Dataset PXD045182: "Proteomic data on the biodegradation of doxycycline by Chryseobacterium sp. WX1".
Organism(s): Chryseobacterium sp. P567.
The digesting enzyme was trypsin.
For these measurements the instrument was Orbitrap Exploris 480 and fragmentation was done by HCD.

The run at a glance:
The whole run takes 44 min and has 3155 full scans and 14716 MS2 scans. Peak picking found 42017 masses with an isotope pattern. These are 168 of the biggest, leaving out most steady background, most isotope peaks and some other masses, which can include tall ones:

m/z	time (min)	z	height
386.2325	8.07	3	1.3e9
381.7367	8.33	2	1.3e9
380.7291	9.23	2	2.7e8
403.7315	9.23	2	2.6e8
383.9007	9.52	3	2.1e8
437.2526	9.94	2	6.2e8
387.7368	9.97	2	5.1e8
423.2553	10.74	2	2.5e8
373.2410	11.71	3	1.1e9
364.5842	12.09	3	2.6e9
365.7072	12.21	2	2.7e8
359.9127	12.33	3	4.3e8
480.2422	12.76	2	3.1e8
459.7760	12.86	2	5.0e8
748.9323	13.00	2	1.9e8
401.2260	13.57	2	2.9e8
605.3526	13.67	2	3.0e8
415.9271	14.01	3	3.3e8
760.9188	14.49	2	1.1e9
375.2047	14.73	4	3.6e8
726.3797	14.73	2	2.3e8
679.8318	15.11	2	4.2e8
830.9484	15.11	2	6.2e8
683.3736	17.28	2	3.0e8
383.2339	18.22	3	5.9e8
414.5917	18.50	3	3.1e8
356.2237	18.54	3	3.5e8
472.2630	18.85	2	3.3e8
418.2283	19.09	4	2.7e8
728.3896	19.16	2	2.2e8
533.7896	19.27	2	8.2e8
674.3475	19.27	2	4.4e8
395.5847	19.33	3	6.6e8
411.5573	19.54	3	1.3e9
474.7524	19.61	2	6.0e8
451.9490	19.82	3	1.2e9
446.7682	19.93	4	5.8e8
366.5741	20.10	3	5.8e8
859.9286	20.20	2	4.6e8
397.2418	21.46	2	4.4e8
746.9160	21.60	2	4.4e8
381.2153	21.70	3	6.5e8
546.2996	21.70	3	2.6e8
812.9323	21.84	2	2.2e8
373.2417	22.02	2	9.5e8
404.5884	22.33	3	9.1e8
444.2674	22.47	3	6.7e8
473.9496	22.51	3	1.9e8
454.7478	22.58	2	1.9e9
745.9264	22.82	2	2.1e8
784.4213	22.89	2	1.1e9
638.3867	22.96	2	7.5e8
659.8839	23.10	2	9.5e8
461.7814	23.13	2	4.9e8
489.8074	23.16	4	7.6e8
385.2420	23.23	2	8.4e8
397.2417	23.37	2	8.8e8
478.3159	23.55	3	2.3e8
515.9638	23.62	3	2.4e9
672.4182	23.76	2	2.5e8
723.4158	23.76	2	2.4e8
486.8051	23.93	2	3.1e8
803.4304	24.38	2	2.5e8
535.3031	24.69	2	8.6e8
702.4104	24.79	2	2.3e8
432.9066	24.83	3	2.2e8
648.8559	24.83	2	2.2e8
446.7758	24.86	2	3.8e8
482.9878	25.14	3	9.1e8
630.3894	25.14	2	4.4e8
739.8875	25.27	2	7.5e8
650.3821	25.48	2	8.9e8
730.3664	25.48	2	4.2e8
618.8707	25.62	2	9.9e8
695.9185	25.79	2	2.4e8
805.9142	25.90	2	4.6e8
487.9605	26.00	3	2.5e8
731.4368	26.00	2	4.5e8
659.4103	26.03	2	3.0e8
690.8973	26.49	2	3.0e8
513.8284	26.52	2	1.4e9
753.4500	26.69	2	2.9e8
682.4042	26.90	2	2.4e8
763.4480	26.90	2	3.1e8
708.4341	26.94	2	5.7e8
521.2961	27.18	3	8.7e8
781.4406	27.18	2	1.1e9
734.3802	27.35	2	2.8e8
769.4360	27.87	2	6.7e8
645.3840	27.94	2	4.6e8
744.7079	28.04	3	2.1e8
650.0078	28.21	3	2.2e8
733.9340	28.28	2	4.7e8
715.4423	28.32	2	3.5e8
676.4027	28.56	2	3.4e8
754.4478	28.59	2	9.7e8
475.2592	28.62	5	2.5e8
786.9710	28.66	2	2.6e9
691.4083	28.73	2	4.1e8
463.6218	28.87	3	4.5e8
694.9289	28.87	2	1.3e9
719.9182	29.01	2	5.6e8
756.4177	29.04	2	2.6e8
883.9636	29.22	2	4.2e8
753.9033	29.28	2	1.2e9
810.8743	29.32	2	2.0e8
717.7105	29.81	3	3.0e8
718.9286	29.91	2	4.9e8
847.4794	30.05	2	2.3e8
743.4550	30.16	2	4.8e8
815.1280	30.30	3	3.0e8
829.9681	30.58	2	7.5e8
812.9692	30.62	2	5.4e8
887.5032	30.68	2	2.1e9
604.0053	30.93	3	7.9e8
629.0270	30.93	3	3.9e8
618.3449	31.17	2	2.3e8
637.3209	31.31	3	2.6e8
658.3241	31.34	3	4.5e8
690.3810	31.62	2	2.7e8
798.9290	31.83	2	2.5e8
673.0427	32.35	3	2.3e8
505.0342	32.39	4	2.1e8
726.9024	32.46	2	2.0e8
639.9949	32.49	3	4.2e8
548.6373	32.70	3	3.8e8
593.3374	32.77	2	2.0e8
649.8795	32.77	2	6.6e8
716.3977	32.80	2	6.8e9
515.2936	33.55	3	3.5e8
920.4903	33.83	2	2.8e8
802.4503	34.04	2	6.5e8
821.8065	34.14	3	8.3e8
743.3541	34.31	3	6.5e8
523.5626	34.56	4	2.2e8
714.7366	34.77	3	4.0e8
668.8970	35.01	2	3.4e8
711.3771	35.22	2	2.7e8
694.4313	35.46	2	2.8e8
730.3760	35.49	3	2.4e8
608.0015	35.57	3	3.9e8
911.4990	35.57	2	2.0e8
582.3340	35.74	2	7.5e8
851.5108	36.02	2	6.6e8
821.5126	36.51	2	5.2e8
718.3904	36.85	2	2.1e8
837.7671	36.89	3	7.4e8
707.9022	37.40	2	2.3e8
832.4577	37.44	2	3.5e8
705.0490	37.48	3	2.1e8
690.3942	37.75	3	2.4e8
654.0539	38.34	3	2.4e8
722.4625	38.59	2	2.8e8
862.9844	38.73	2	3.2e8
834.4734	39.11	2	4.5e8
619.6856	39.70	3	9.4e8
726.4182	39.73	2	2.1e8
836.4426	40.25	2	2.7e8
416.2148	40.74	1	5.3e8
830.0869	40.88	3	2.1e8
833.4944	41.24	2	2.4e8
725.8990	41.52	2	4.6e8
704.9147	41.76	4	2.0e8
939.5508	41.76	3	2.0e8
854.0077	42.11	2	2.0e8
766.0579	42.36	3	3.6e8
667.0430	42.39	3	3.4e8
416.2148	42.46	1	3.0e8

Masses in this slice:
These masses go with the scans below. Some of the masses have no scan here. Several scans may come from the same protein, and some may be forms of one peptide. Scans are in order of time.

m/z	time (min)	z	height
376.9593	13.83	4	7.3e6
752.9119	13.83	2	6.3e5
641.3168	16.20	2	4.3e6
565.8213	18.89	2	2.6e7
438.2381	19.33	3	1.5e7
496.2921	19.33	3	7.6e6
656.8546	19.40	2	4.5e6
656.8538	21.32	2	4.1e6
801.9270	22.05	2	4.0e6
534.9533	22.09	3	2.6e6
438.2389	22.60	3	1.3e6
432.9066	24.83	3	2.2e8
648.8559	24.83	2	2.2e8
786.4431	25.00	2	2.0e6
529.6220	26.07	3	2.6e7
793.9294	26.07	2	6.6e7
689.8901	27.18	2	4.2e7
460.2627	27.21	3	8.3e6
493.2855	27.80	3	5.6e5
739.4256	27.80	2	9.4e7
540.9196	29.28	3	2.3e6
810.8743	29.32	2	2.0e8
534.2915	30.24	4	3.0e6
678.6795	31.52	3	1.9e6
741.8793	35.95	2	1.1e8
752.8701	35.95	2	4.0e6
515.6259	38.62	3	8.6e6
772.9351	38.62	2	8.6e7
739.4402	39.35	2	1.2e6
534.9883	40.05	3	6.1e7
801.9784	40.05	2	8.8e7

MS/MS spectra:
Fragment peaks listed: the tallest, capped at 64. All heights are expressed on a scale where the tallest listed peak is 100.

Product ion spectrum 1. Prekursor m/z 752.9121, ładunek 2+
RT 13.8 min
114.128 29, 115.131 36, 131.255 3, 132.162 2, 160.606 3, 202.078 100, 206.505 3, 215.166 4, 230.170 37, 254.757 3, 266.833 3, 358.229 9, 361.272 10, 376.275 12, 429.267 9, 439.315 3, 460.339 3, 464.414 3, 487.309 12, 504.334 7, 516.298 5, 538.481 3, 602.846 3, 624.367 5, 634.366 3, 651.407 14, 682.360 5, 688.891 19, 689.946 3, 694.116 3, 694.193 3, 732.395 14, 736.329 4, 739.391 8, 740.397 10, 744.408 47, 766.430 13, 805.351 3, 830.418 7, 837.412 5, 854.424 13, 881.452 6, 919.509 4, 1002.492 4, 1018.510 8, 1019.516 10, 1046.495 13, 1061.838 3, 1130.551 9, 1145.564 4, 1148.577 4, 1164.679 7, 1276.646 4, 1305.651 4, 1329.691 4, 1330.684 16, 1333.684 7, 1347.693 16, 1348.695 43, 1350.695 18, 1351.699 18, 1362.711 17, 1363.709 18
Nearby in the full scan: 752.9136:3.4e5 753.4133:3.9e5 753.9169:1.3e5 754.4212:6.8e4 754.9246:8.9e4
Ranked matches: {"EK(tmt)HDDFQK(tmt)": "very high"}
Protein: DUF349 domain-containing protein (EU348_14245, A0A411DPI9, Chryseobacterium indologenes)
Interpreted peaks: 230.170 (cleaved tag), 376.275 (y_1), 487.309 (b_2), 504.334 (y_2), 624.367 (b_3), 634.366 (y_3-NH3), 651.407 (y_3), 739.391 (b_4), 744.408 (precursor-NH3^2), 766.430 (y_4), 854.424 (b_5), 881.452 (y_5), 1018.510 (y_6), 1019.516 (y_6 iso1)

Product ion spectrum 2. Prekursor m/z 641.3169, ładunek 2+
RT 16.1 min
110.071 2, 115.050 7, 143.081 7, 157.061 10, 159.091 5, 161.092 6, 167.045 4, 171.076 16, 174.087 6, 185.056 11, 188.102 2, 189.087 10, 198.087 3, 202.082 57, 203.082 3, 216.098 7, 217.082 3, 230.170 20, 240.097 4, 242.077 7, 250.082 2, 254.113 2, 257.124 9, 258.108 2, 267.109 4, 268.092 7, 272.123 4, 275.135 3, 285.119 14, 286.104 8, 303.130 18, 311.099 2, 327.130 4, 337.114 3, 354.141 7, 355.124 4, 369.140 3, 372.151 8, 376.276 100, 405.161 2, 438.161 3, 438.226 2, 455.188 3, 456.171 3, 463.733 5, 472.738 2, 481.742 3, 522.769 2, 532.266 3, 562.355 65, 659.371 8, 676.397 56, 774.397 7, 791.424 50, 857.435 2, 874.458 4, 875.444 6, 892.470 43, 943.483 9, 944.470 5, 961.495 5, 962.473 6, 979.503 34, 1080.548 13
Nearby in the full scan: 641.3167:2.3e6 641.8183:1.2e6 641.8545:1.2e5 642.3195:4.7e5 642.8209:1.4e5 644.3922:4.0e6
Ranked matches: {"SNTSTDNWK(tmt)": "very high"}
Protein: DUF349 domain-containing protein (EU348_14245, A0A411DPI9, Chryseobacterium indologenes)
Interpreted peaks: 159.091 (imm. W), 161.092 (int. TS-CO), 171.076 (int. TS-H2O), 174.087 (a_2), 185.056 (b_2-NH3), 188.102 (int. NT-CO), 189.087 (int. TS), 198.087 (int. NT-H2O), 202.082 (b_2), 216.098 (int. NT), 217.082 (int. TD), 230.170 (cleaved tag), 275.135 (a_3), 285.119 (b_3-H2O), 286.104 (b_3-NH3), 303.130 (b_3), 372.151 (b_4-H2O), 376.276 (y_1), 405.161 (int. TSTD), 438.226 (y_5-NH3^2), 481.742 (y_6-NH3^2), 532.266 (y_7-NH3^2), 562.355 (y_2), 659.371 (y_3-NH3), 676.397 (y_3), 774.397 (y_4-NH3), 791.424 (y_4), 874.458 (y_5-H2O), 875.444 (y_5-NH3), 892.470 (y_5), 961.495 (y_6-H2O), 962.473 (y_6-NH3), 979.503 (y_6), 1080.548 (y_7)

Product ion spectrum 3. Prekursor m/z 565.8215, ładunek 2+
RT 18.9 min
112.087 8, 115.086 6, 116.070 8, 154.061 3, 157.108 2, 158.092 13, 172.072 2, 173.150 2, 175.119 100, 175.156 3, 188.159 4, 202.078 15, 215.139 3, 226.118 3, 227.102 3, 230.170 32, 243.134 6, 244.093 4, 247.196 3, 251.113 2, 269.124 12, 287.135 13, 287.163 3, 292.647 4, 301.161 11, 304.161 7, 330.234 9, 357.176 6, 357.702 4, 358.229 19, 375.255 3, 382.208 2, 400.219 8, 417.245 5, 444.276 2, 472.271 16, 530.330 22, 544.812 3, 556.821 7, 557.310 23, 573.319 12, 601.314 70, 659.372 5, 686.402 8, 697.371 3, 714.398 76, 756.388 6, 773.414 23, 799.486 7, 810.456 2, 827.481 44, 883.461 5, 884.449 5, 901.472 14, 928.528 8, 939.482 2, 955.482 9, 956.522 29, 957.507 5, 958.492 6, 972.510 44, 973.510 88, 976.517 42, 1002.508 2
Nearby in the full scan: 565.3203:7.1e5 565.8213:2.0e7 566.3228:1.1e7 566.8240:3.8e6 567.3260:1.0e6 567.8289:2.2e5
Ranked matches: {"(tmt)-QNELLER": "very high"}
Protein: Putative cysteine ligase BshC (bshC, A0A0N0ZVP9, Chryseobacterium indologenes)
Interpreted peaks: 112.087 (imm. R-NH3), 157.108 (y_1-H2O), 158.092 (y_1-NH3), 175.119 (y_1), 215.139 (int. EL-CO), 230.170 (cleaved tag), 243.134 (int. EL), 244.093 (int. NE), 287.135 (y_2-NH3), 304.161 (y_2), 330.234 (a_1), 357.176 (int. NEL), 358.229 (b_1), 400.219 (y_3-NH3), 417.245 (y_3), 444.276 (a_2), 472.271 (b_2), 530.330 (y_4), 556.821 (precursor-H2O^2), 557.310 (precursor-NH3^2), 573.319 (a_3), 601.314 (b_3), 659.372 (y_5), 686.402 (a_4), 697.371 (b_4-NH3), 714.398 (b_4), 756.388 (y_6-NH3), 773.414 (y_6), 799.486 (a_5), 810.456 (b_5-NH3), 827.481 (b_5), 928.528 (a_6), 956.522 (b_6)

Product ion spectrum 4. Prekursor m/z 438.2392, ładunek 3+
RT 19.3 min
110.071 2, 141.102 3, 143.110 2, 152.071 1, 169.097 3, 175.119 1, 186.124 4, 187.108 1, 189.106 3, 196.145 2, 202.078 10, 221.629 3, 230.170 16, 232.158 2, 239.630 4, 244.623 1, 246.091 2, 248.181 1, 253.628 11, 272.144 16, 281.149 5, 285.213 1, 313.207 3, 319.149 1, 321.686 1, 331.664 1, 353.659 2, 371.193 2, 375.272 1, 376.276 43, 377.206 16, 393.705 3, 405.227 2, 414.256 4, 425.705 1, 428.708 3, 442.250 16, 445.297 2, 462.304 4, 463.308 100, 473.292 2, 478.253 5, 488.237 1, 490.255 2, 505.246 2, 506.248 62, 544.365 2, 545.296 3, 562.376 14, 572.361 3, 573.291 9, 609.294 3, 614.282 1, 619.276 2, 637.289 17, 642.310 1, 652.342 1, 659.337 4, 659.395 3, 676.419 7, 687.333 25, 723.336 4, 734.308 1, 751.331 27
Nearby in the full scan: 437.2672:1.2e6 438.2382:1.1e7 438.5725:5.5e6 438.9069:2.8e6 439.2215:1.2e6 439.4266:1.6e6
Ranked matches: {"(tmt)-M(ox)EMNVSK(tmt)": "very high"}
Protein: MotA/TolQ/ExbB proton channel family protein (EU348_01915, A0A411DHX4, Chryseobacterium indologenes)
Interpreted peaks: 169.097 (int. VS-H2O), 187.108 (int. VS), 230.170 (cleaved tag), 232.158 (y_2^2), 246.091 (int. MN), 376.276 (y_1), 377.206 (b_1), 442.250 (b_2-CH4SO), 445.297 (y_2-H2O), 463.308 (y_2), 478.253 (a_2), 488.237 (b_2-H2O), 506.248 (b_2), 544.365 (y_3-H2O), 562.376 (y_3), 573.291 (b_3-CH4SO), 609.294 (a_3), 619.276 (b_3-H2O), 637.289 (b_3), 659.395 (y_4-NH3), 676.419 (y_4), 687.333 (b_4-CH4SO), 723.336 (a_4), 734.308 (b_4-NH3), 751.331 (b_4)

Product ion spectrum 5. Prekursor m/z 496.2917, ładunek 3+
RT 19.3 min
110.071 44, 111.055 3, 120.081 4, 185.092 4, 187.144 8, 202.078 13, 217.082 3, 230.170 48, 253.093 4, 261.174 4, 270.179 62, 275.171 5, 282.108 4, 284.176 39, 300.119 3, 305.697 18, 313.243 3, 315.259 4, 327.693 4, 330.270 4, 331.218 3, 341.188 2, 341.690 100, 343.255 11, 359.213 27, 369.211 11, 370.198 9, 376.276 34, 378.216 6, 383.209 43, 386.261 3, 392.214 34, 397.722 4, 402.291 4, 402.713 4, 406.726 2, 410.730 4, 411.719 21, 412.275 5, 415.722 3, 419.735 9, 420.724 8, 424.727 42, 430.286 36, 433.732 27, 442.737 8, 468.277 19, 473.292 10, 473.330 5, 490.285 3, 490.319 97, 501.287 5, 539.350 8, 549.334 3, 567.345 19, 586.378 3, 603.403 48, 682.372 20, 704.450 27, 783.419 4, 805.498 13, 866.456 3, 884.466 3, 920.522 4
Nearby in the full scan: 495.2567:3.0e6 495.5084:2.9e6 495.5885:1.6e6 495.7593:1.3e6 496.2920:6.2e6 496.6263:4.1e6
Ranked matches: {"(tmt)-LSHDTTLNK(tmt)": "very high"}
Protein: MotA/TolQ/ExbB proton channel family protein (EU348_01915, A0A411DHX4, Chryseobacterium indologenes)
Interpreted peaks: 110.071 (imm. H), 217.082 (int. DT), 230.170 (cleaved tag), 253.093 (int. HD), 275.171 (b_3-H2O^2), 284.176 (b_3^2), 315.259 (a_1), 341.690 (b_4^2), 343.255 (b_1), 376.276 (y_1), 383.209 (b_5-H2O^2), 392.214 (b_5^2), 402.291 (a_2), 412.275 (b_2-H2O), 430.286 (b_2), 433.732 (b_6-H2O^2), 442.737 (b_6^2), 473.292 (y_2-NH3), 490.285 (precursor-H2O^3), 490.319 (y_2), 539.350 (a_3), 549.334 (b_3-H2O), 567.345 (b_3), 586.378 (y_3-NH3), 603.403 (y_3), 682.372 (b_4), 704.450 (y_4), 783.419 (b_5), 805.498 (y_5), 866.456 (b_6-H2O), 884.466 (b_6), 920.522 (y_6)

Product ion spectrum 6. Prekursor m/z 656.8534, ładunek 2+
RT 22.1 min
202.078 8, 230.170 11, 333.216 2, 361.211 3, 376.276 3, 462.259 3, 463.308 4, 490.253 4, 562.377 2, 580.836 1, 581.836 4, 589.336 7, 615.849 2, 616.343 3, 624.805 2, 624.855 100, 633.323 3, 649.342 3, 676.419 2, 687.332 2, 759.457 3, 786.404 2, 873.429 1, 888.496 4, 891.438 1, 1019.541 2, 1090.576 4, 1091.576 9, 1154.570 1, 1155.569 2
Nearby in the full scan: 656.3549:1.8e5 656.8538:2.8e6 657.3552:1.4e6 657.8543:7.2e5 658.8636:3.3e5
The same neutral mass as scan 4, in a different charge state, but 3 min later. A modification may sit on another residue here, which would move the fragments between the two sites. Recurring here: scan 4's y_1, y_2, y_3 and y_4.
Ranked matches: {"(tmt)-MEM(ox)NVSK(tmt)": "high"}
Protein: MotA/TolQ/ExbB proton channel family protein (EU348_01915, A0A411DHX4, Chryseobacterium indologenes)
Interpreted peaks: 230.170 (cleaved tag), 333.216 (a_1), 361.211 (b_1), 376.276 (y_1), 462.259 (a_2), 463.308 (y_2), 490.253 (b_2), 562.377 (y_3), 624.855 (precursor-CH4SO^2), 676.419 (y_4), 687.332 (b_4-CH4SO), 759.457 (y_5-CH4SO), 786.404 (b_5-CH4SO), 873.429 (b_6-CH4SO), 888.496 (y_6-CH4SO)

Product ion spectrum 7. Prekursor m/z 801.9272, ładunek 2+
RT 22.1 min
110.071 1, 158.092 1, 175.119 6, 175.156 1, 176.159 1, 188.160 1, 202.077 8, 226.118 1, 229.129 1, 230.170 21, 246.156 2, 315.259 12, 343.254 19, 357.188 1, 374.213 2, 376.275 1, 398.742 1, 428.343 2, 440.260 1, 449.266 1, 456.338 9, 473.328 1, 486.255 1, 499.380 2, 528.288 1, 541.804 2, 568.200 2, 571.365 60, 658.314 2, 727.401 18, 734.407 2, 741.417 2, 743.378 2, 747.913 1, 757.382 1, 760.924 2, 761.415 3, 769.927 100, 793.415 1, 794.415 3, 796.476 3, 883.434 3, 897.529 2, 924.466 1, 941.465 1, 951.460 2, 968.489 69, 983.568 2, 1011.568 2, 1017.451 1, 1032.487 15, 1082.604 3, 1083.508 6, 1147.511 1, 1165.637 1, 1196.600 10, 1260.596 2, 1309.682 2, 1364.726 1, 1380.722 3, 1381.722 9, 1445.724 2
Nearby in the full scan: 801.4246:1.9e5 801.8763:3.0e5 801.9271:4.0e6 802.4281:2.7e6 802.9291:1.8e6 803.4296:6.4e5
Ranked matches: {"(tmt)-IIDPQTNAM(ox)QAR": "very high"}
Protein: Efflux RND transporter periplasmic adaptor subunit (EU348_02270, A0A411DI33, Chryseobacterium indologenes)
Interpreted peaks: 158.092 (y_1-NH3), 175.119 (y_1), 229.129 (y_2-NH3), 230.170 (cleaved tag), 246.156 (y_2), 315.259 (a_1), 343.254 (b_1), 357.188 (y_3-NH3), 374.213 (y_3), 428.343 (a_2), 456.338 (b_2), 528.288 (y_5-CH4SO), 571.365 (b_3), 743.378 (y_7-CH4SO), 769.927 (precursor-CH4SO^2), 793.415 (precursor-NH3^2), 796.476 (b_5), 897.529 (b_6), 968.489 (y_9-CH4SO), 983.568 (a_7), 1011.568 (b_7), 1032.487 (y_9), 1082.604 (b_8), 1147.511 (y_10), 1165.637 (b_9-CH4SO), 1196.600 (y_11-CH4SO), 1260.596 (y_11)

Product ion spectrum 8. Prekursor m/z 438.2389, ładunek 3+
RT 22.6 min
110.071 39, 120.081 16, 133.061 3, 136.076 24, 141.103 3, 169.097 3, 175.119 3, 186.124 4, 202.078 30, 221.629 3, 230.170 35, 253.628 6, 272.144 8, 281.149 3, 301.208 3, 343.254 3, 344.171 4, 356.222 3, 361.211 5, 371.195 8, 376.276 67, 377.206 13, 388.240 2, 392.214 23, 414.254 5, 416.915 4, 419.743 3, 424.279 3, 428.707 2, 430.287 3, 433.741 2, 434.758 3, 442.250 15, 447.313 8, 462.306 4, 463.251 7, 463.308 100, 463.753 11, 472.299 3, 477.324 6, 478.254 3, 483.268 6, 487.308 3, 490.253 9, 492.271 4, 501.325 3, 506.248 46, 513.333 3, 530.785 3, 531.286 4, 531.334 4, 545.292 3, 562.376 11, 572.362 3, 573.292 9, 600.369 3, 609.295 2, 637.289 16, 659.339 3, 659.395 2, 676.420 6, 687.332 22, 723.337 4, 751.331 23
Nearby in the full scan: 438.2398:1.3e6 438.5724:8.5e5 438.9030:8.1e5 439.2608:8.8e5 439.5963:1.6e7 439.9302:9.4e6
The same precursor as scan 4, but 3 min later. The peaks in common include scan 4's b_1, b_2, b_3, b_4, y_1, y_2, y_3 and y_4.
Ranked matches: {"(tmt)-M(ox)EMNVSK(tmt)": "high"}
Protein: MotA/TolQ/ExbB proton channel family protein (EU348_01915, A0A411DHX4, Chryseobacterium indologenes)
Interpreted peaks: 230.170 (cleaved tag), 376.276 (y_1), 377.206 (b_1), 442.250 (b_2-CH4SO), 463.308 (y_2), 478.254 (a_2), 506.248 (b_2), 562.376 (y_3), 573.292 (b_3-CH4SO), 609.295 (a_3), 637.289 (b_3), 659.395 (y_4-NH3), 676.420 (y_4), 687.332 (b_4-CH4SO), 723.337 (a_4), 751.331 (b_4)

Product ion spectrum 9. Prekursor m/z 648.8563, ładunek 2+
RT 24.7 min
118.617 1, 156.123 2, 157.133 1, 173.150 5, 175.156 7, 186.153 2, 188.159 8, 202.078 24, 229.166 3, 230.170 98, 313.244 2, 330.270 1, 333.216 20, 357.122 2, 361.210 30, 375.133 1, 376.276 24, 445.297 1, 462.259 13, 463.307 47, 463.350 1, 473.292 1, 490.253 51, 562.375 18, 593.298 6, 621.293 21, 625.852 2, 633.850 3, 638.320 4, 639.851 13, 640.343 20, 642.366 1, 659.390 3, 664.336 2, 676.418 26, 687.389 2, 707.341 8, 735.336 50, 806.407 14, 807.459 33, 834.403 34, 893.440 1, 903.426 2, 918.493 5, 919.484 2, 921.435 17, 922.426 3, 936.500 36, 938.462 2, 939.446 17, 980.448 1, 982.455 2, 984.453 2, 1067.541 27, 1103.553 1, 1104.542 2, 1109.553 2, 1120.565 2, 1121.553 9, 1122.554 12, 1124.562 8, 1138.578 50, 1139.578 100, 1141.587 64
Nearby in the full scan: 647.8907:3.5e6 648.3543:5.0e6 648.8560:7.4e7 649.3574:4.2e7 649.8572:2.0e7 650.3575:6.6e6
Against scan 6, this peptide measures about 15.99 Da lighter. The peaks in common include scan 6's b_1, b_2, y_1, y_2, y_3 and y_4.
Ranked matches: {"(tmt)-MEMNVSK(tmt)": "very high"}
Protein: MotA/TolQ/ExbB proton channel family protein (EU348_01915, A0A411DHX4, Chryseobacterium indologenes)
Interpreted peaks: 230.170 (cleaved tag), 333.216 (a_1), 357.122 (int. EMN-H2O), 361.210 (b_1), 375.133 (int. EMN), 376.276 (y_1), 445.297 (y_2-H2O), 462.259 (a_2), 463.307 (y_2), 490.253 (b_2), 562.375 (y_3), 593.298 (a_3), 621.293 (b_3), 639.851 (precursor-H2O^2), 640.343 (precursor-NH3^2), 659.390 (y_4-NH3), 676.418 (y_4), 707.341 (a_4), 735.336 (b_4), 806.407 (a_5), 807.459 (y_5), 834.403 (b_5), 893.440 (a_6), 903.426 (b_6-H2O), 918.493 (y_6-H2O), 921.435 (b_6), 936.500 (y_6)

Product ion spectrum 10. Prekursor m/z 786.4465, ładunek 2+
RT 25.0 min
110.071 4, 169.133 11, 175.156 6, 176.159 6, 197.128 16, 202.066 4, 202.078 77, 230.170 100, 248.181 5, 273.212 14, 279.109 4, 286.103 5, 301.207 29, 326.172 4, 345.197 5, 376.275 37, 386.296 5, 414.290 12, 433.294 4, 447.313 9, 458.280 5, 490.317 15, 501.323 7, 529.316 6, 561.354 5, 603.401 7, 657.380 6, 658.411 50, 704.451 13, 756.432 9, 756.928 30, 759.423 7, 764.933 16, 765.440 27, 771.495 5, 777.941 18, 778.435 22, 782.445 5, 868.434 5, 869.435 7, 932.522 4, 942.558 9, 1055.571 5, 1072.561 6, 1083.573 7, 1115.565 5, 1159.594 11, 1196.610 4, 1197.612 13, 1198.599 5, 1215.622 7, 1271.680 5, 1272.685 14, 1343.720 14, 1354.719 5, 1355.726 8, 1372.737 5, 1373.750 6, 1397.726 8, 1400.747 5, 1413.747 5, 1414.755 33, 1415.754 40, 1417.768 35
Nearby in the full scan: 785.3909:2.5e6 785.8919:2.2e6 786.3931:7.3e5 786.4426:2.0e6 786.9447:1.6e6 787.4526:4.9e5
Ranked matches: {"(tmt)-ALSHDN(deam)TLNK(tmt)": "very high"}
Protein: a variant or close relative of MotA/TolQ/ExbB proton channel family protein (EU348_01915, A0A411DHX4, Chryseobacterium indologenes)
Interpreted peaks: 110.071 (imm. H), 230.170 (cleaved tag), 273.212 (a_1), 301.207 (b_1), 376.275 (y_1), 386.296 (a_2), 414.290 (b_2), 490.317 (y_2), 501.323 (b_3), 603.401 (y_3), 704.451 (y_4), 868.434 (b_6), 1196.610 (b_9), 1271.680 (y_9)

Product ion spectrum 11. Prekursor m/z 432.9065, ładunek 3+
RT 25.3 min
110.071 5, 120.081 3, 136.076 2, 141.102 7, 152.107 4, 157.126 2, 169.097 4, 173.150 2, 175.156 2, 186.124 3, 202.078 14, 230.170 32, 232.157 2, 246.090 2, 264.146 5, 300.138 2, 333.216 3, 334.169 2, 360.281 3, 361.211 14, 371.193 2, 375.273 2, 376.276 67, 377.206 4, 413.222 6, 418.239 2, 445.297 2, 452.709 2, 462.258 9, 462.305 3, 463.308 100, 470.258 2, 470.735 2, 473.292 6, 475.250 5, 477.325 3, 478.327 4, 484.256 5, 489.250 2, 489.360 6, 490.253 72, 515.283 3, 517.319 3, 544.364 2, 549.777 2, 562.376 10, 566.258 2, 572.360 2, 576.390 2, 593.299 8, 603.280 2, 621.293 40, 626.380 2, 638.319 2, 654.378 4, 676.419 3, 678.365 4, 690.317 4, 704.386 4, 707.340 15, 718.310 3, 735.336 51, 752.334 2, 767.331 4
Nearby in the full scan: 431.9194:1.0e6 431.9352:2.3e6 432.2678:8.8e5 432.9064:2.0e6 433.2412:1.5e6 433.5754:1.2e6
The same neutral mass as scan 9, at another charge. The peaks in common include that scan's b_1, b_2, b_3, b_4, y_1, y_2, y_3 and y_4.
Ranked matches: {"(tmt)-MEMNVSK(tmt)": "high"}
Protein: MotA/TolQ/ExbB proton channel family protein (EU348_01915, A0A411DHX4, Chryseobacterium indologenes)
Interpreted peaks: 230.170 (cleaved tag), 232.157 (y_2^2), 246.090 (int. MN), 333.216 (a_1), 361.211 (b_1), 376.276 (y_1), 445.297 (y_2-H2O), 462.258 (a_2), 463.308 (y_2), 490.253 (b_2), 544.364 (y_3-H2O), 562.376 (y_3), 593.299 (a_3), 603.280 (b_3-H2O), 621.293 (b_3), 676.419 (y_4), 707.340 (a_4), 718.310 (b_4-NH3), 735.336 (b_4)

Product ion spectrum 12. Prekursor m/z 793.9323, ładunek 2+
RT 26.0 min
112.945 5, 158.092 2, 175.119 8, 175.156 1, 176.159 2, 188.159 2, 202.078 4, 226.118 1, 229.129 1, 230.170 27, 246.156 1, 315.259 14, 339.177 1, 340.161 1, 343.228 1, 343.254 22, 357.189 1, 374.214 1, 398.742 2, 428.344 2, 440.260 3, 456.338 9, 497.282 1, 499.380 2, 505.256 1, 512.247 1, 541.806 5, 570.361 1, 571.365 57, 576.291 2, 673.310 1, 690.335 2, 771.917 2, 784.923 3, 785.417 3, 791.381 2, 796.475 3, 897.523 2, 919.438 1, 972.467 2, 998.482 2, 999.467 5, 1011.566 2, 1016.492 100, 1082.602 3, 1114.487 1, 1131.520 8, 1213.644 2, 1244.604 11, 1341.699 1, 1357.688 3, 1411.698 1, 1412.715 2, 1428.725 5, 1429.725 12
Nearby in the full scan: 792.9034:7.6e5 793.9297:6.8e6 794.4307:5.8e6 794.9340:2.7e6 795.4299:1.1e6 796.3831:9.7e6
Against scan 7, this peptide measures about 15.99 Da lighter. Shared peaks include that scan's b_3, b_5, b_6, b_7, b_8, y_1, y_2 and y_3. Shifted by that mass: scan 7's y_9 to 1016.492, y_10 to 1131.520, y_11 to 1244.604.
Ranked matches: {"(tmt)-IIDPQTNAMQAR": "very high"}
Protein: Efflux RND transporter periplasmic adaptor subunit (EU348_02270, A0A411DI33, Chryseobacterium indologenes)
Interpreted peaks: 158.092 (y_1-NH3), 175.119 (y_1), 226.118 (int. PQ), 229.129 (y_2-NH3), 230.170 (cleaved tag), 246.156 (y_2), 315.259 (a_1), 343.254 (b_1), 357.189 (y_3-NH3), 374.214 (y_3), 428.344 (a_2), 456.338 (b_2), 505.256 (y_4), 512.247 (int. PQTNA), 571.365 (b_3), 576.291 (y_5), 673.310 (y_6-NH3), 690.335 (y_6), 784.923 (precursor-H2O^2), 785.417 (precursor-NH3^2), 791.381 (y_7), 796.475 (b_5), 897.523 (b_6), 919.438 (y_8), 998.482 (y_9-H2O), 999.467 (y_9-NH3), 1011.566 (b_7), 1016.492 (y_9), 1082.602 (b_8), 1114.487 (y_10-NH3), 1131.520 (y_10), 1213.644 (b_9), 1244.604 (y_11), 1341.699 (b_10)

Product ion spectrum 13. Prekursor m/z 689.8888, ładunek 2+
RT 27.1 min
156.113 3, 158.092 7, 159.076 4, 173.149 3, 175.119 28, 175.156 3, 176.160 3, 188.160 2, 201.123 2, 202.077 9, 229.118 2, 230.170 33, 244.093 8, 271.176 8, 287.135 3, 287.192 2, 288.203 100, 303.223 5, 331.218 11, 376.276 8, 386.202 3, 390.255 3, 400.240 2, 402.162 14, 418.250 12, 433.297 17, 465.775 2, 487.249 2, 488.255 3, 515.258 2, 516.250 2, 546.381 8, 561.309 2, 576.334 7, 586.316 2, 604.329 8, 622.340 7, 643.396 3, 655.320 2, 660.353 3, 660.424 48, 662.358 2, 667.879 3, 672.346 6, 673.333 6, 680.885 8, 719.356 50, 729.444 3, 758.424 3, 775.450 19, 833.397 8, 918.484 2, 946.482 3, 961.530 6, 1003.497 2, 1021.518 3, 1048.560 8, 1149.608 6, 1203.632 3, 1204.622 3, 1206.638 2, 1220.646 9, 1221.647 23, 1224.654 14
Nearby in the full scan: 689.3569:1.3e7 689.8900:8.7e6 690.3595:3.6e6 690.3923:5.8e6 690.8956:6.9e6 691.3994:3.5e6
Ranked matches: {"(tmt)-TSWN(deam)NIGK(tmt)": "very high"}
Protein: DUF349 domain-containing protein (EU348_14245, A0A411DPI9, Chryseobacterium indologenes)
Interpreted peaks: 230.170 (cleaved tag), 303.223 (a_1), 331.218 (b_1), 376.276 (y_1), 390.255 (a_2), 400.240 (b_2-H2O), 418.250 (b_2), 433.297 (y_2), 546.381 (y_3), 576.334 (a_3), 586.316 (b_3-H2O), 604.329 (b_3), 643.396 (y_4-NH3), 660.424 (y_4), 680.885 (precursor-H2O^2), 719.356 (b_4), 758.424 (y_5-NH3), 775.450 (y_5), 833.397 (b_5), 918.484 (a_6), 946.482 (b_6), 961.530 (y_6), 1003.497 (b_7), 1048.560 (y_7)

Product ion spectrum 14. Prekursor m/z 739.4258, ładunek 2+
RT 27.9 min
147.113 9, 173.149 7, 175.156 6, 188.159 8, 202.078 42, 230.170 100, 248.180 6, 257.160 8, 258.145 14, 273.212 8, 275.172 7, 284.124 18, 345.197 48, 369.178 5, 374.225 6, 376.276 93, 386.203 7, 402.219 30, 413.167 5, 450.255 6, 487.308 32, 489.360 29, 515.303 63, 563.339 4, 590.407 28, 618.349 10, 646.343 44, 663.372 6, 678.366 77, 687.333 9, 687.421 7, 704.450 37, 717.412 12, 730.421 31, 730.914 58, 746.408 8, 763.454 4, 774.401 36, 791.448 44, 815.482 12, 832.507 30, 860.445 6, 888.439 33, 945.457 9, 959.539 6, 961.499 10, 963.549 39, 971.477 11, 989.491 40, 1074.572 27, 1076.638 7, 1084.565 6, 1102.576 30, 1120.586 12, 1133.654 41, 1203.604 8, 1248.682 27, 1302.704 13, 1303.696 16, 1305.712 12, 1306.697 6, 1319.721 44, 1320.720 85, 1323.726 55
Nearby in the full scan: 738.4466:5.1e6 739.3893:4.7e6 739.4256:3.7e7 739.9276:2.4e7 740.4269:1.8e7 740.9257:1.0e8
Ranked matches: {"(tmt)-DGLMQNTIK(tmt)": "very high"}
Protein: Delta-aminolevulinic acid dehydratase (hemB, A0A411DJN0, Chryseobacterium indologenes)
Interpreted peaks: 230.170 (cleaved tag), 345.197 (b_1), 374.225 (a_2), 376.276 (y_1), 402.219 (b_2), 487.308 (a_3), 489.360 (y_2), 515.303 (b_3), 590.407 (y_3), 618.349 (a_4), 646.343 (b_4), 687.421 (y_4-NH3), 704.450 (y_4), 730.421 (precursor-H2O^2), 730.914 (precursor-NH3^2), 746.408 (a_5), 774.401 (b_5), 815.482 (y_5-NH3), 832.507 (y_5), 860.445 (a_6), 888.439 (b_6), 961.499 (a_7), 963.549 (y_6), 971.477 (b_7-H2O), 989.491 (b_7), 1076.638 (y_7), 1084.565 (b_8-H2O), 1102.576 (b_8), 1133.654 (y_8)

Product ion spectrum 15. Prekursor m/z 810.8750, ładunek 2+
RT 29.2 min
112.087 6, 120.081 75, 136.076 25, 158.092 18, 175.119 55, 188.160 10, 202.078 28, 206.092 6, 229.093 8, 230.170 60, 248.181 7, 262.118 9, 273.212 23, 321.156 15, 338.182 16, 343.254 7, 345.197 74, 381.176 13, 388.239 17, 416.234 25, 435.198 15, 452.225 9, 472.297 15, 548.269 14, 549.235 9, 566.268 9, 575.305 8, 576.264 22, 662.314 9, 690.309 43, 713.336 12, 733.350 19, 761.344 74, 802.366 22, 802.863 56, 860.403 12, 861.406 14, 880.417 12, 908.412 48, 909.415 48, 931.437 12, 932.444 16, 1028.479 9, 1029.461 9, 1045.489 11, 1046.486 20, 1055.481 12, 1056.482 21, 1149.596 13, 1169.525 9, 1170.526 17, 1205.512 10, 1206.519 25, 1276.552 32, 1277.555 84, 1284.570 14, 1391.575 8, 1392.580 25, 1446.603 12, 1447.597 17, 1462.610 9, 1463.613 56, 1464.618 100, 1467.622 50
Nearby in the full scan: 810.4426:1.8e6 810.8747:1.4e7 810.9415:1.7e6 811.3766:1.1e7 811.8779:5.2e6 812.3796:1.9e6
Ranked matches: {"(tmt)-DAC(cam)NAFFNNYR": "very high"}
Protein: DUF349 domain-containing protein (EU348_14245, A0A411DPI9, Chryseobacterium indologenes)
Interpreted peaks: 112.087 (imm. R-NH3), 120.081 (imm. F), 136.076 (imm. Y), 158.092 (y_1-NH3), 175.119 (y_1), 229.093 (int. NN), 230.170 (cleaved tag), 262.118 (int. FN), 321.156 (y_2-NH3), 338.182 (y_2), 345.197 (b_1), 388.239 (a_2), 416.234 (b_2), 435.198 (y_3-NH3), 452.225 (y_3), 548.269 (a_3), 566.268 (y_4), 576.264 (b_3), 662.314 (a_4), 690.309 (b_4), 713.336 (y_5), 733.350 (a_5), 761.344 (b_5), 802.366 (precursor-NH3^2), 860.403 (y_6), 880.417 (a_6), 908.412 (b_6), 909.415 (b_6 iso1), 931.437 (y_7), 1045.489 (y_8), 1055.481 (b_7), 1169.525 (b_8), 1205.512 (y_9), 1276.552 (y_10)

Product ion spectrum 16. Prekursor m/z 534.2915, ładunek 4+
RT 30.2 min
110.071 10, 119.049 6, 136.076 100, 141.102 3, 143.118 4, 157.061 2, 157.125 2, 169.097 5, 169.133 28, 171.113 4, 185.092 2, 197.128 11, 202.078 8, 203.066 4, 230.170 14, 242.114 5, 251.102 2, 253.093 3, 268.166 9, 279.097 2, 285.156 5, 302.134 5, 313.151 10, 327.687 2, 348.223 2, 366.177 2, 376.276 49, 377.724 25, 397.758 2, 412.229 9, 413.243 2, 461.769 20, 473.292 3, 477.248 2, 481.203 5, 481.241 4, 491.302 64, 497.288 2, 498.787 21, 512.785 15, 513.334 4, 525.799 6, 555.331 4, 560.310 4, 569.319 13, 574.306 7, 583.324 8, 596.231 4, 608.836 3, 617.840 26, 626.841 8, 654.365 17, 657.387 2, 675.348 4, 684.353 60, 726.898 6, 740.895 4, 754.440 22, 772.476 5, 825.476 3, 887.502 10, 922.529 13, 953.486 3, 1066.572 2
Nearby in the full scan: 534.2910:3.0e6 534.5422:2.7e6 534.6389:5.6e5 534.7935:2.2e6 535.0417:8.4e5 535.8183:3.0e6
Ranked matches: {"SDVLK(tmt)DHIDDIYDK(tmt)": "very high"}
Protein: Type VI secretion system transmembrane protein TssO (EU348_11665, A0A411DN62, Chryseobacterium indologenes)
Interpreted peaks: 110.071 (imm. H), 136.076 (imm. Y), 203.066 (b_2), 230.170 (cleaved tag), 251.102 (int. YD-CO), 253.093 (int. DH), 279.097 (int. YD), 302.134 (b_3), 327.687 (y_3^2), 366.177 (int. DHI), 376.276 (y_1), 473.292 (y_2-H2O), 481.203 (int. DHID), 491.302 (y_2), 512.785 (b_7^2), 617.840 (b_9-H2O^2), 626.841 (b_9^2), 654.365 (y_3), 675.348 (b_10-H2O^2), 684.353 (b_10^2), 740.895 (b_11^2), 772.476 (b_5), 887.502 (b_6)

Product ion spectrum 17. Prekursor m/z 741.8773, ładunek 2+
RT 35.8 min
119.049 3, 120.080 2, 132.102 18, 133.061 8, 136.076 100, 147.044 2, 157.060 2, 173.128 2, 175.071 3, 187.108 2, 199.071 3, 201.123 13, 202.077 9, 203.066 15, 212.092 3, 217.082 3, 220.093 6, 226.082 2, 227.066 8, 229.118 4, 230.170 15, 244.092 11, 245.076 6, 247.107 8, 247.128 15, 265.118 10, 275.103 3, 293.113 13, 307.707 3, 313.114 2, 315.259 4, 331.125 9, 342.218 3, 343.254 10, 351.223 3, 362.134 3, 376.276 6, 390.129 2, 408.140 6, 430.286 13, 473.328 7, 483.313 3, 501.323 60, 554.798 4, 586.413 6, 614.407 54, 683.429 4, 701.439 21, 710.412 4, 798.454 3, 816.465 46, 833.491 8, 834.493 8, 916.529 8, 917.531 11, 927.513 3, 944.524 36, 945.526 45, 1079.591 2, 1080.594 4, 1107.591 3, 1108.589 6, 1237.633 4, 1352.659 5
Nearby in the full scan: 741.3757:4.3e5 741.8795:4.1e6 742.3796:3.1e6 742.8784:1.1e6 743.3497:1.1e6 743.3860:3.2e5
Ranked matches: {"(tmt)-LSAISDQYEDI": "very high"}
Protein: MerR family transcriptional regulator (EU348_04160, A0A411DJ39, Chryseobacterium indologenes)
Interpreted peaks: 132.102 (y_1), 136.076 (imm. Y), 173.128 (int. IS-CO), 175.071 (int. SD-CO), 201.123 (int. IS), 203.066 (int. SD), 217.082 (int. ED-CO), 227.066 (int. ED-H2O), 229.118 (y_2-H2O), 230.170 (cleaved tag), 244.092 (int. DQ), 245.076 (int. ED), 247.128 (y_2), 265.118 (int. YE-CO), 275.103 (int. YE-H2O), 293.113 (int. YE), 313.114 (int. SDQ-H2O), 315.259 (a_1), 331.125 (int. SDQ), 343.254 (b_1), 390.129 (int. YED-H2O), 408.140 (int. YED), 430.286 (b_2), 473.328 (a_3), 483.313 (b_3-H2O), 501.323 (b_3), 586.413 (a_4), 614.407 (b_4), 683.429 (b_5-H2O), 701.439 (b_5), 798.454 (b_6-H2O), 816.465 (b_6), 916.529 (a_7), 944.524 (b_7), 1079.591 (a_8), 1107.591 (b_8)

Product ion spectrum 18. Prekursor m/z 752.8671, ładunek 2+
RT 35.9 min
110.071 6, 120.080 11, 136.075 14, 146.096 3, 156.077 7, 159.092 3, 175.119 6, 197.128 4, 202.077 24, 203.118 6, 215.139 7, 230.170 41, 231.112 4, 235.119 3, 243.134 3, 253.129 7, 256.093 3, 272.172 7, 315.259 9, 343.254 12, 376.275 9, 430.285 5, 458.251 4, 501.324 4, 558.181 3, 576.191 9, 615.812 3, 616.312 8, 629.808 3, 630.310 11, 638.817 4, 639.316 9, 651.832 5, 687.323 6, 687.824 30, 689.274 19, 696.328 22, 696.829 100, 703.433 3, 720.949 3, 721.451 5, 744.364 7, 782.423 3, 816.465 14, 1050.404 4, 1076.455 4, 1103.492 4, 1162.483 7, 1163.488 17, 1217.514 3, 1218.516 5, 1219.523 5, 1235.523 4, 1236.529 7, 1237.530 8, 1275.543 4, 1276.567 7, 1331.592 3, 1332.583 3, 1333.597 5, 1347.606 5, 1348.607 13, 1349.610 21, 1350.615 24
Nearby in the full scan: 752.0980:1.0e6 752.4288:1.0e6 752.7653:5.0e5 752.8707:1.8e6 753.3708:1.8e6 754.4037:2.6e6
Ranked matches: no peptide assigned

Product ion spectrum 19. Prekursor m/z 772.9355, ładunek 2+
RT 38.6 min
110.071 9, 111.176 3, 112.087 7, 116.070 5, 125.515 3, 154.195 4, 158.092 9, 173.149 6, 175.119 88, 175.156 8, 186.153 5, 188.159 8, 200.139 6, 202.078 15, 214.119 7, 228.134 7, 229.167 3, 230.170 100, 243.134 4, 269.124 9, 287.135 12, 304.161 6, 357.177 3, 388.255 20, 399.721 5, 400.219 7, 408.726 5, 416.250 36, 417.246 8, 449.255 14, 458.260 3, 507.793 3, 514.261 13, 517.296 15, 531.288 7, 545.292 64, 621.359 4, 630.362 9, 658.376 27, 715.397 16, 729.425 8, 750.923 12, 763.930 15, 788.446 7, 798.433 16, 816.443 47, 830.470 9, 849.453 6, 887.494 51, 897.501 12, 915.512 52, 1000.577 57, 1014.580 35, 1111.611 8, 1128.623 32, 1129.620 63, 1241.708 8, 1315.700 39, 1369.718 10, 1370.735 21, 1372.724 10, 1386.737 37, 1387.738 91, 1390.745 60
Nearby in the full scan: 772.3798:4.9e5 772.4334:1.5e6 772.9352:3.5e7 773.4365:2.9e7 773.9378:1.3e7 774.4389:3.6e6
Ranked matches: {"(tmt)-WELGTVVNLER": "very high"}
Protein: Riboflavin synthase (EU348_01790, A0A411DHX6, Chryseobacterium indologenes)
Interpreted peaks: 112.087 (imm. R-NH3), 158.092 (y_1-NH3), 175.119 (y_1), 200.139 (int. NL-CO), 214.119 (int. VN), 228.134 (int. NL), 230.170 (cleaved tag), 243.134 (int. EL), 287.135 (y_2-NH3), 304.161 (y_2), 357.177 (int. NLE), 388.255 (a_1), 400.219 (y_3-NH3), 416.250 (b_1), 417.246 (y_3), 514.261 (y_4-NH3), 517.296 (a_2), 531.288 (y_4), 545.292 (b_2), 630.362 (y_5), 658.376 (b_3), 715.397 (b_4), 729.425 (y_6), 763.930 (precursor-H2O^2), 788.446 (a_5), 798.433 (b_5-H2O), 816.443 (b_5), 830.470 (y_7), 887.494 (y_8), 897.501 (b_6-H2O), 915.512 (b_6), 1000.577 (y_9), 1014.580 (b_7), 1128.623 (b_8), 1129.620 (y_10), 1241.708 (b_9)

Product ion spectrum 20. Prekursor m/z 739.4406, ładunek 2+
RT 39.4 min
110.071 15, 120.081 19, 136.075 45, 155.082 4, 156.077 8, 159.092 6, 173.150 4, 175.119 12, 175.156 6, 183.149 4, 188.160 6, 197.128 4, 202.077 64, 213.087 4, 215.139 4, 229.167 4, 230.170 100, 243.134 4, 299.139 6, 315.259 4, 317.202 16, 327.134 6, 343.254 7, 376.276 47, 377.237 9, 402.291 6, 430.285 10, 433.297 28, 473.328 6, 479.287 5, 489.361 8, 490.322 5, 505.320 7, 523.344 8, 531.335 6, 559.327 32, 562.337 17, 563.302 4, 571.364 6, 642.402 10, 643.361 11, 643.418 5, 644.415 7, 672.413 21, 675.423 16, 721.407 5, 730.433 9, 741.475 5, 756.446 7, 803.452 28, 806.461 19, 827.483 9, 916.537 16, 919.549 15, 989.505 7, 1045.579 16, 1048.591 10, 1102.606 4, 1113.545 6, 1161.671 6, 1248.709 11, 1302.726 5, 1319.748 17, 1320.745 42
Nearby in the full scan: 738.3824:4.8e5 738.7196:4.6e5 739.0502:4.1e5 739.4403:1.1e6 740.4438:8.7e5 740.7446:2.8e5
Ranked matches: {"(tmt)-SLELMLEGK(tmt)": "very high"}
Protein: AraC family transcriptional regulator (EU348_07610, A0A411DLB8, Chryseobacterium indologenes)
Interpreted peaks: 230.170 (cleaved tag), 317.202 (b_1), 376.276 (y_1), 402.291 (a_2), 430.285 (b_2), 433.297 (y_2), 531.335 (a_3), 559.327 (b_3), 562.337 (y_3), 644.415 (a_4), 672.413 (b_4), 675.423 (y_4), 730.433 (precursor-H2O^2), 803.452 (b_5), 806.461 (y_5), 916.537 (b_6), 919.549 (y_6), 1045.579 (b_7), 1048.591 (y_7), 1102.606 (b_8), 1161.671 (y_8)

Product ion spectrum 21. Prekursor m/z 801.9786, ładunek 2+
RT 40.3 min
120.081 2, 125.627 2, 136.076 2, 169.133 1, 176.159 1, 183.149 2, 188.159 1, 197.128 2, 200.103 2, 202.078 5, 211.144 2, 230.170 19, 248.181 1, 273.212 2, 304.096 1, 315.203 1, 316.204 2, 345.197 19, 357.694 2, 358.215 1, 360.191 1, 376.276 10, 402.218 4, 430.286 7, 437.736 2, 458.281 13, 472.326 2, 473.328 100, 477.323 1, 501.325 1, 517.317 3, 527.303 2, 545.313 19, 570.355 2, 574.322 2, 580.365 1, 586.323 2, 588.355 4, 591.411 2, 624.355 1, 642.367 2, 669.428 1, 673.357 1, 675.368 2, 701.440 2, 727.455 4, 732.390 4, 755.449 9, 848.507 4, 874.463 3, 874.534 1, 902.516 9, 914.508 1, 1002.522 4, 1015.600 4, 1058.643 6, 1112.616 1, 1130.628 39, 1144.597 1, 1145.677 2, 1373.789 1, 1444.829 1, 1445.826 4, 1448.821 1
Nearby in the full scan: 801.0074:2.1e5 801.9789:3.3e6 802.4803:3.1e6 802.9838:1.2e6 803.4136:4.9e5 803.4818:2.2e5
Ranked matches: {"(tmt)-DISPIFLDPK(tmt)": "very high"}
Protein: Adenine phosphoribosyltransferase (apt, A0A5R9PY00, Chryseobacterium indologenes)
Interpreted peaks: 120.081 (imm. F), 183.149 (int. PI-CO), 211.144 (int. PI), 230.170 (cleaved tag), 345.197 (b_1), 358.215 (int. PIF), 376.276 (y_1), 430.286 (a_2), 458.281 (b_2), 473.328 (y_2), 517.317 (a_3), 527.303 (b_3-H2O), 545.313 (b_3), 586.323 (int. PIFLD), 588.355 (y_3), 624.355 (b_4-H2O), 642.367 (b_4), 701.440 (y_4), 727.455 (a_5), 755.449 (b_5), 848.507 (y_5), 902.516 (b_6), 1015.600 (b_7), 1058.643 (y_7), 1112.616 (b_8-H2O), 1130.628 (b_8), 1145.677 (y_8)

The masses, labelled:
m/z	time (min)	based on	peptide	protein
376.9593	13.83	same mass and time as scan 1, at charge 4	EK(tmt)HDDFQK(tmt)	DUF349 domain-containing protein (A0A411DPI9)
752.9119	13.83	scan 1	EK(tmt)HDDFQK(tmt)	DUF349 domain-containing protein (A0A411DPI9)
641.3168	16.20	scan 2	SNTSTDNWK(tmt)	DUF349 domain-containing protein (A0A411DPI9)
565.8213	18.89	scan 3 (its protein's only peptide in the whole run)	(tmt)-QNELLER	bshC (rests on one peptide)
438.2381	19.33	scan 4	(tmt)-M(ox)EMNVSK(tmt)	MotA/TolQ/ExbB proton channel family protein (A0A411DHX4)
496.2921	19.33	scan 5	(tmt)-LSHDTTLNK(tmt)	MotA/TolQ/ExbB proton channel family protein (A0A411DHX4)
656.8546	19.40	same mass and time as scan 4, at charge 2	(tmt)-M(ox)EMNVSK(tmt)	MotA/TolQ/ExbB proton channel family protein (A0A411DHX4)
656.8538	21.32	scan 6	(tmt)-MEM(ox)NVSK(tmt)	MotA/TolQ/ExbB proton channel family protein (A0A411DHX4)
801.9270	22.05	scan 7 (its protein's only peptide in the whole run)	(tmt)-IIDPQTNAM(ox)QAR	Efflux RND transporter periplasmic adaptor subunit (A0A411DI33) (rests on one peptide)
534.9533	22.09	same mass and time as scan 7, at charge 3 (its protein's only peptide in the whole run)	(tmt)-IIDPQTNAM(ox)QAR	Efflux RND transporter periplasmic adaptor subunit (A0A411DI33) (rests on one peptide)
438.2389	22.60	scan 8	(tmt)-M(ox)EMNVSK(tmt)	MotA/TolQ/ExbB proton channel family protein (A0A411DHX4)
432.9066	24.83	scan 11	(tmt)-MEMNVSK(tmt)	MotA/TolQ/ExbB proton channel family protein (A0A411DHX4)
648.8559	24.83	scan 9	(tmt)-MEMNVSK(tmt)	MotA/TolQ/ExbB proton channel family protein (A0A411DHX4)
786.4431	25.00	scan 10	(tmt)-ALSHDN(deam)TLNK(tmt)	a variant or close relative of MotA/TolQ/ExbB proton channel family protein (A0A411DHX4)
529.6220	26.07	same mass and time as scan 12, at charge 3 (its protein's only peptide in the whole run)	(tmt)-IIDPQTNAMQAR	Efflux RND transporter periplasmic adaptor subunit (A0A411DI33) (rests on one peptide)
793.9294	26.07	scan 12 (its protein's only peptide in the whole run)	(tmt)-IIDPQTNAMQAR	Efflux RND transporter periplasmic adaptor subunit (A0A411DI33) (rests on one peptide)
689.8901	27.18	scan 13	(tmt)-TSWN(deam)NIGK(tmt)	DUF349 domain-containing protein (A0A411DPI9)
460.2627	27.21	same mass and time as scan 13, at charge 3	(tmt)-TSWN(deam)NIGK(tmt)	DUF349 domain-containing protein (A0A411DPI9)
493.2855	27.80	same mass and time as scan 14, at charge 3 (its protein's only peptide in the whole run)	(tmt)-DGLMQNTIK(tmt)	hemB (rests on one peptide)
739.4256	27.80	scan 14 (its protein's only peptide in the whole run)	(tmt)-DGLMQNTIK(tmt)	hemB (rests on one peptide)
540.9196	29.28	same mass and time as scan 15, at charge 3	(tmt)-DAC(cam)NAFFNNYR	DUF349 domain-containing protein (A0A411DPI9)
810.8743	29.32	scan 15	(tmt)-DAC(cam)NAFFNNYR	DUF349 domain-containing protein (A0A411DPI9)
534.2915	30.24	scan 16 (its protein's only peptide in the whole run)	SDVLK(tmt)DHIDDIYDK(tmt)	Type VI secretion system transmembrane protein TssO (A0A411DN62) (rests on one peptide)
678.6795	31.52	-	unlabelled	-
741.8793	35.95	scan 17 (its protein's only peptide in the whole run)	(tmt)-LSAISDQYEDI	MerR family transcriptional regulator (A0A411DJ39) (rests on one peptide)
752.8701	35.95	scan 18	unlabelled	-
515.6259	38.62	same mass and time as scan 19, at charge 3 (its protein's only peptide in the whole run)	(tmt)-WELGTVVNLER	Riboflavin synthase (A0A411DHX6) (rests on one peptide)
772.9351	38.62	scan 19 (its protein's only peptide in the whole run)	(tmt)-WELGTVVNLER	Riboflavin synthase (A0A411DHX6) (rests on one peptide)
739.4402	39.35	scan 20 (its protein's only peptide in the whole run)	(tmt)-SLELMLEGK(tmt)	AraC family transcriptional regulator (A0A411DLB8) (rests on one peptide)
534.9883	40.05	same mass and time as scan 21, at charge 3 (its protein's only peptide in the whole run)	(tmt)-DISPIFLDPK(tmt)	apt (rests on one peptide)
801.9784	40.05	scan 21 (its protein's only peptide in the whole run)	(tmt)-DISPIFLDPK(tmt)	apt (rests on one peptide)

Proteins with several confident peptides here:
- Scans 1, 2, 13 and 15: 4 peptides of DUF349 domain-containing protein (EU348_14245, A0A411DPI9, Chryseobacterium indologenes). These scans cover residues 125-132, 434-444, 447-455 and 486-493 of its 599 residues.
- Scans 4, 5, 6, 8, 9, 10 and 11: 3 peptides of MotA/TolQ/ExbB proton channel family protein (EU348_01915, A0A411DHX4, Chryseobacterium indologenes) or of its close relatives.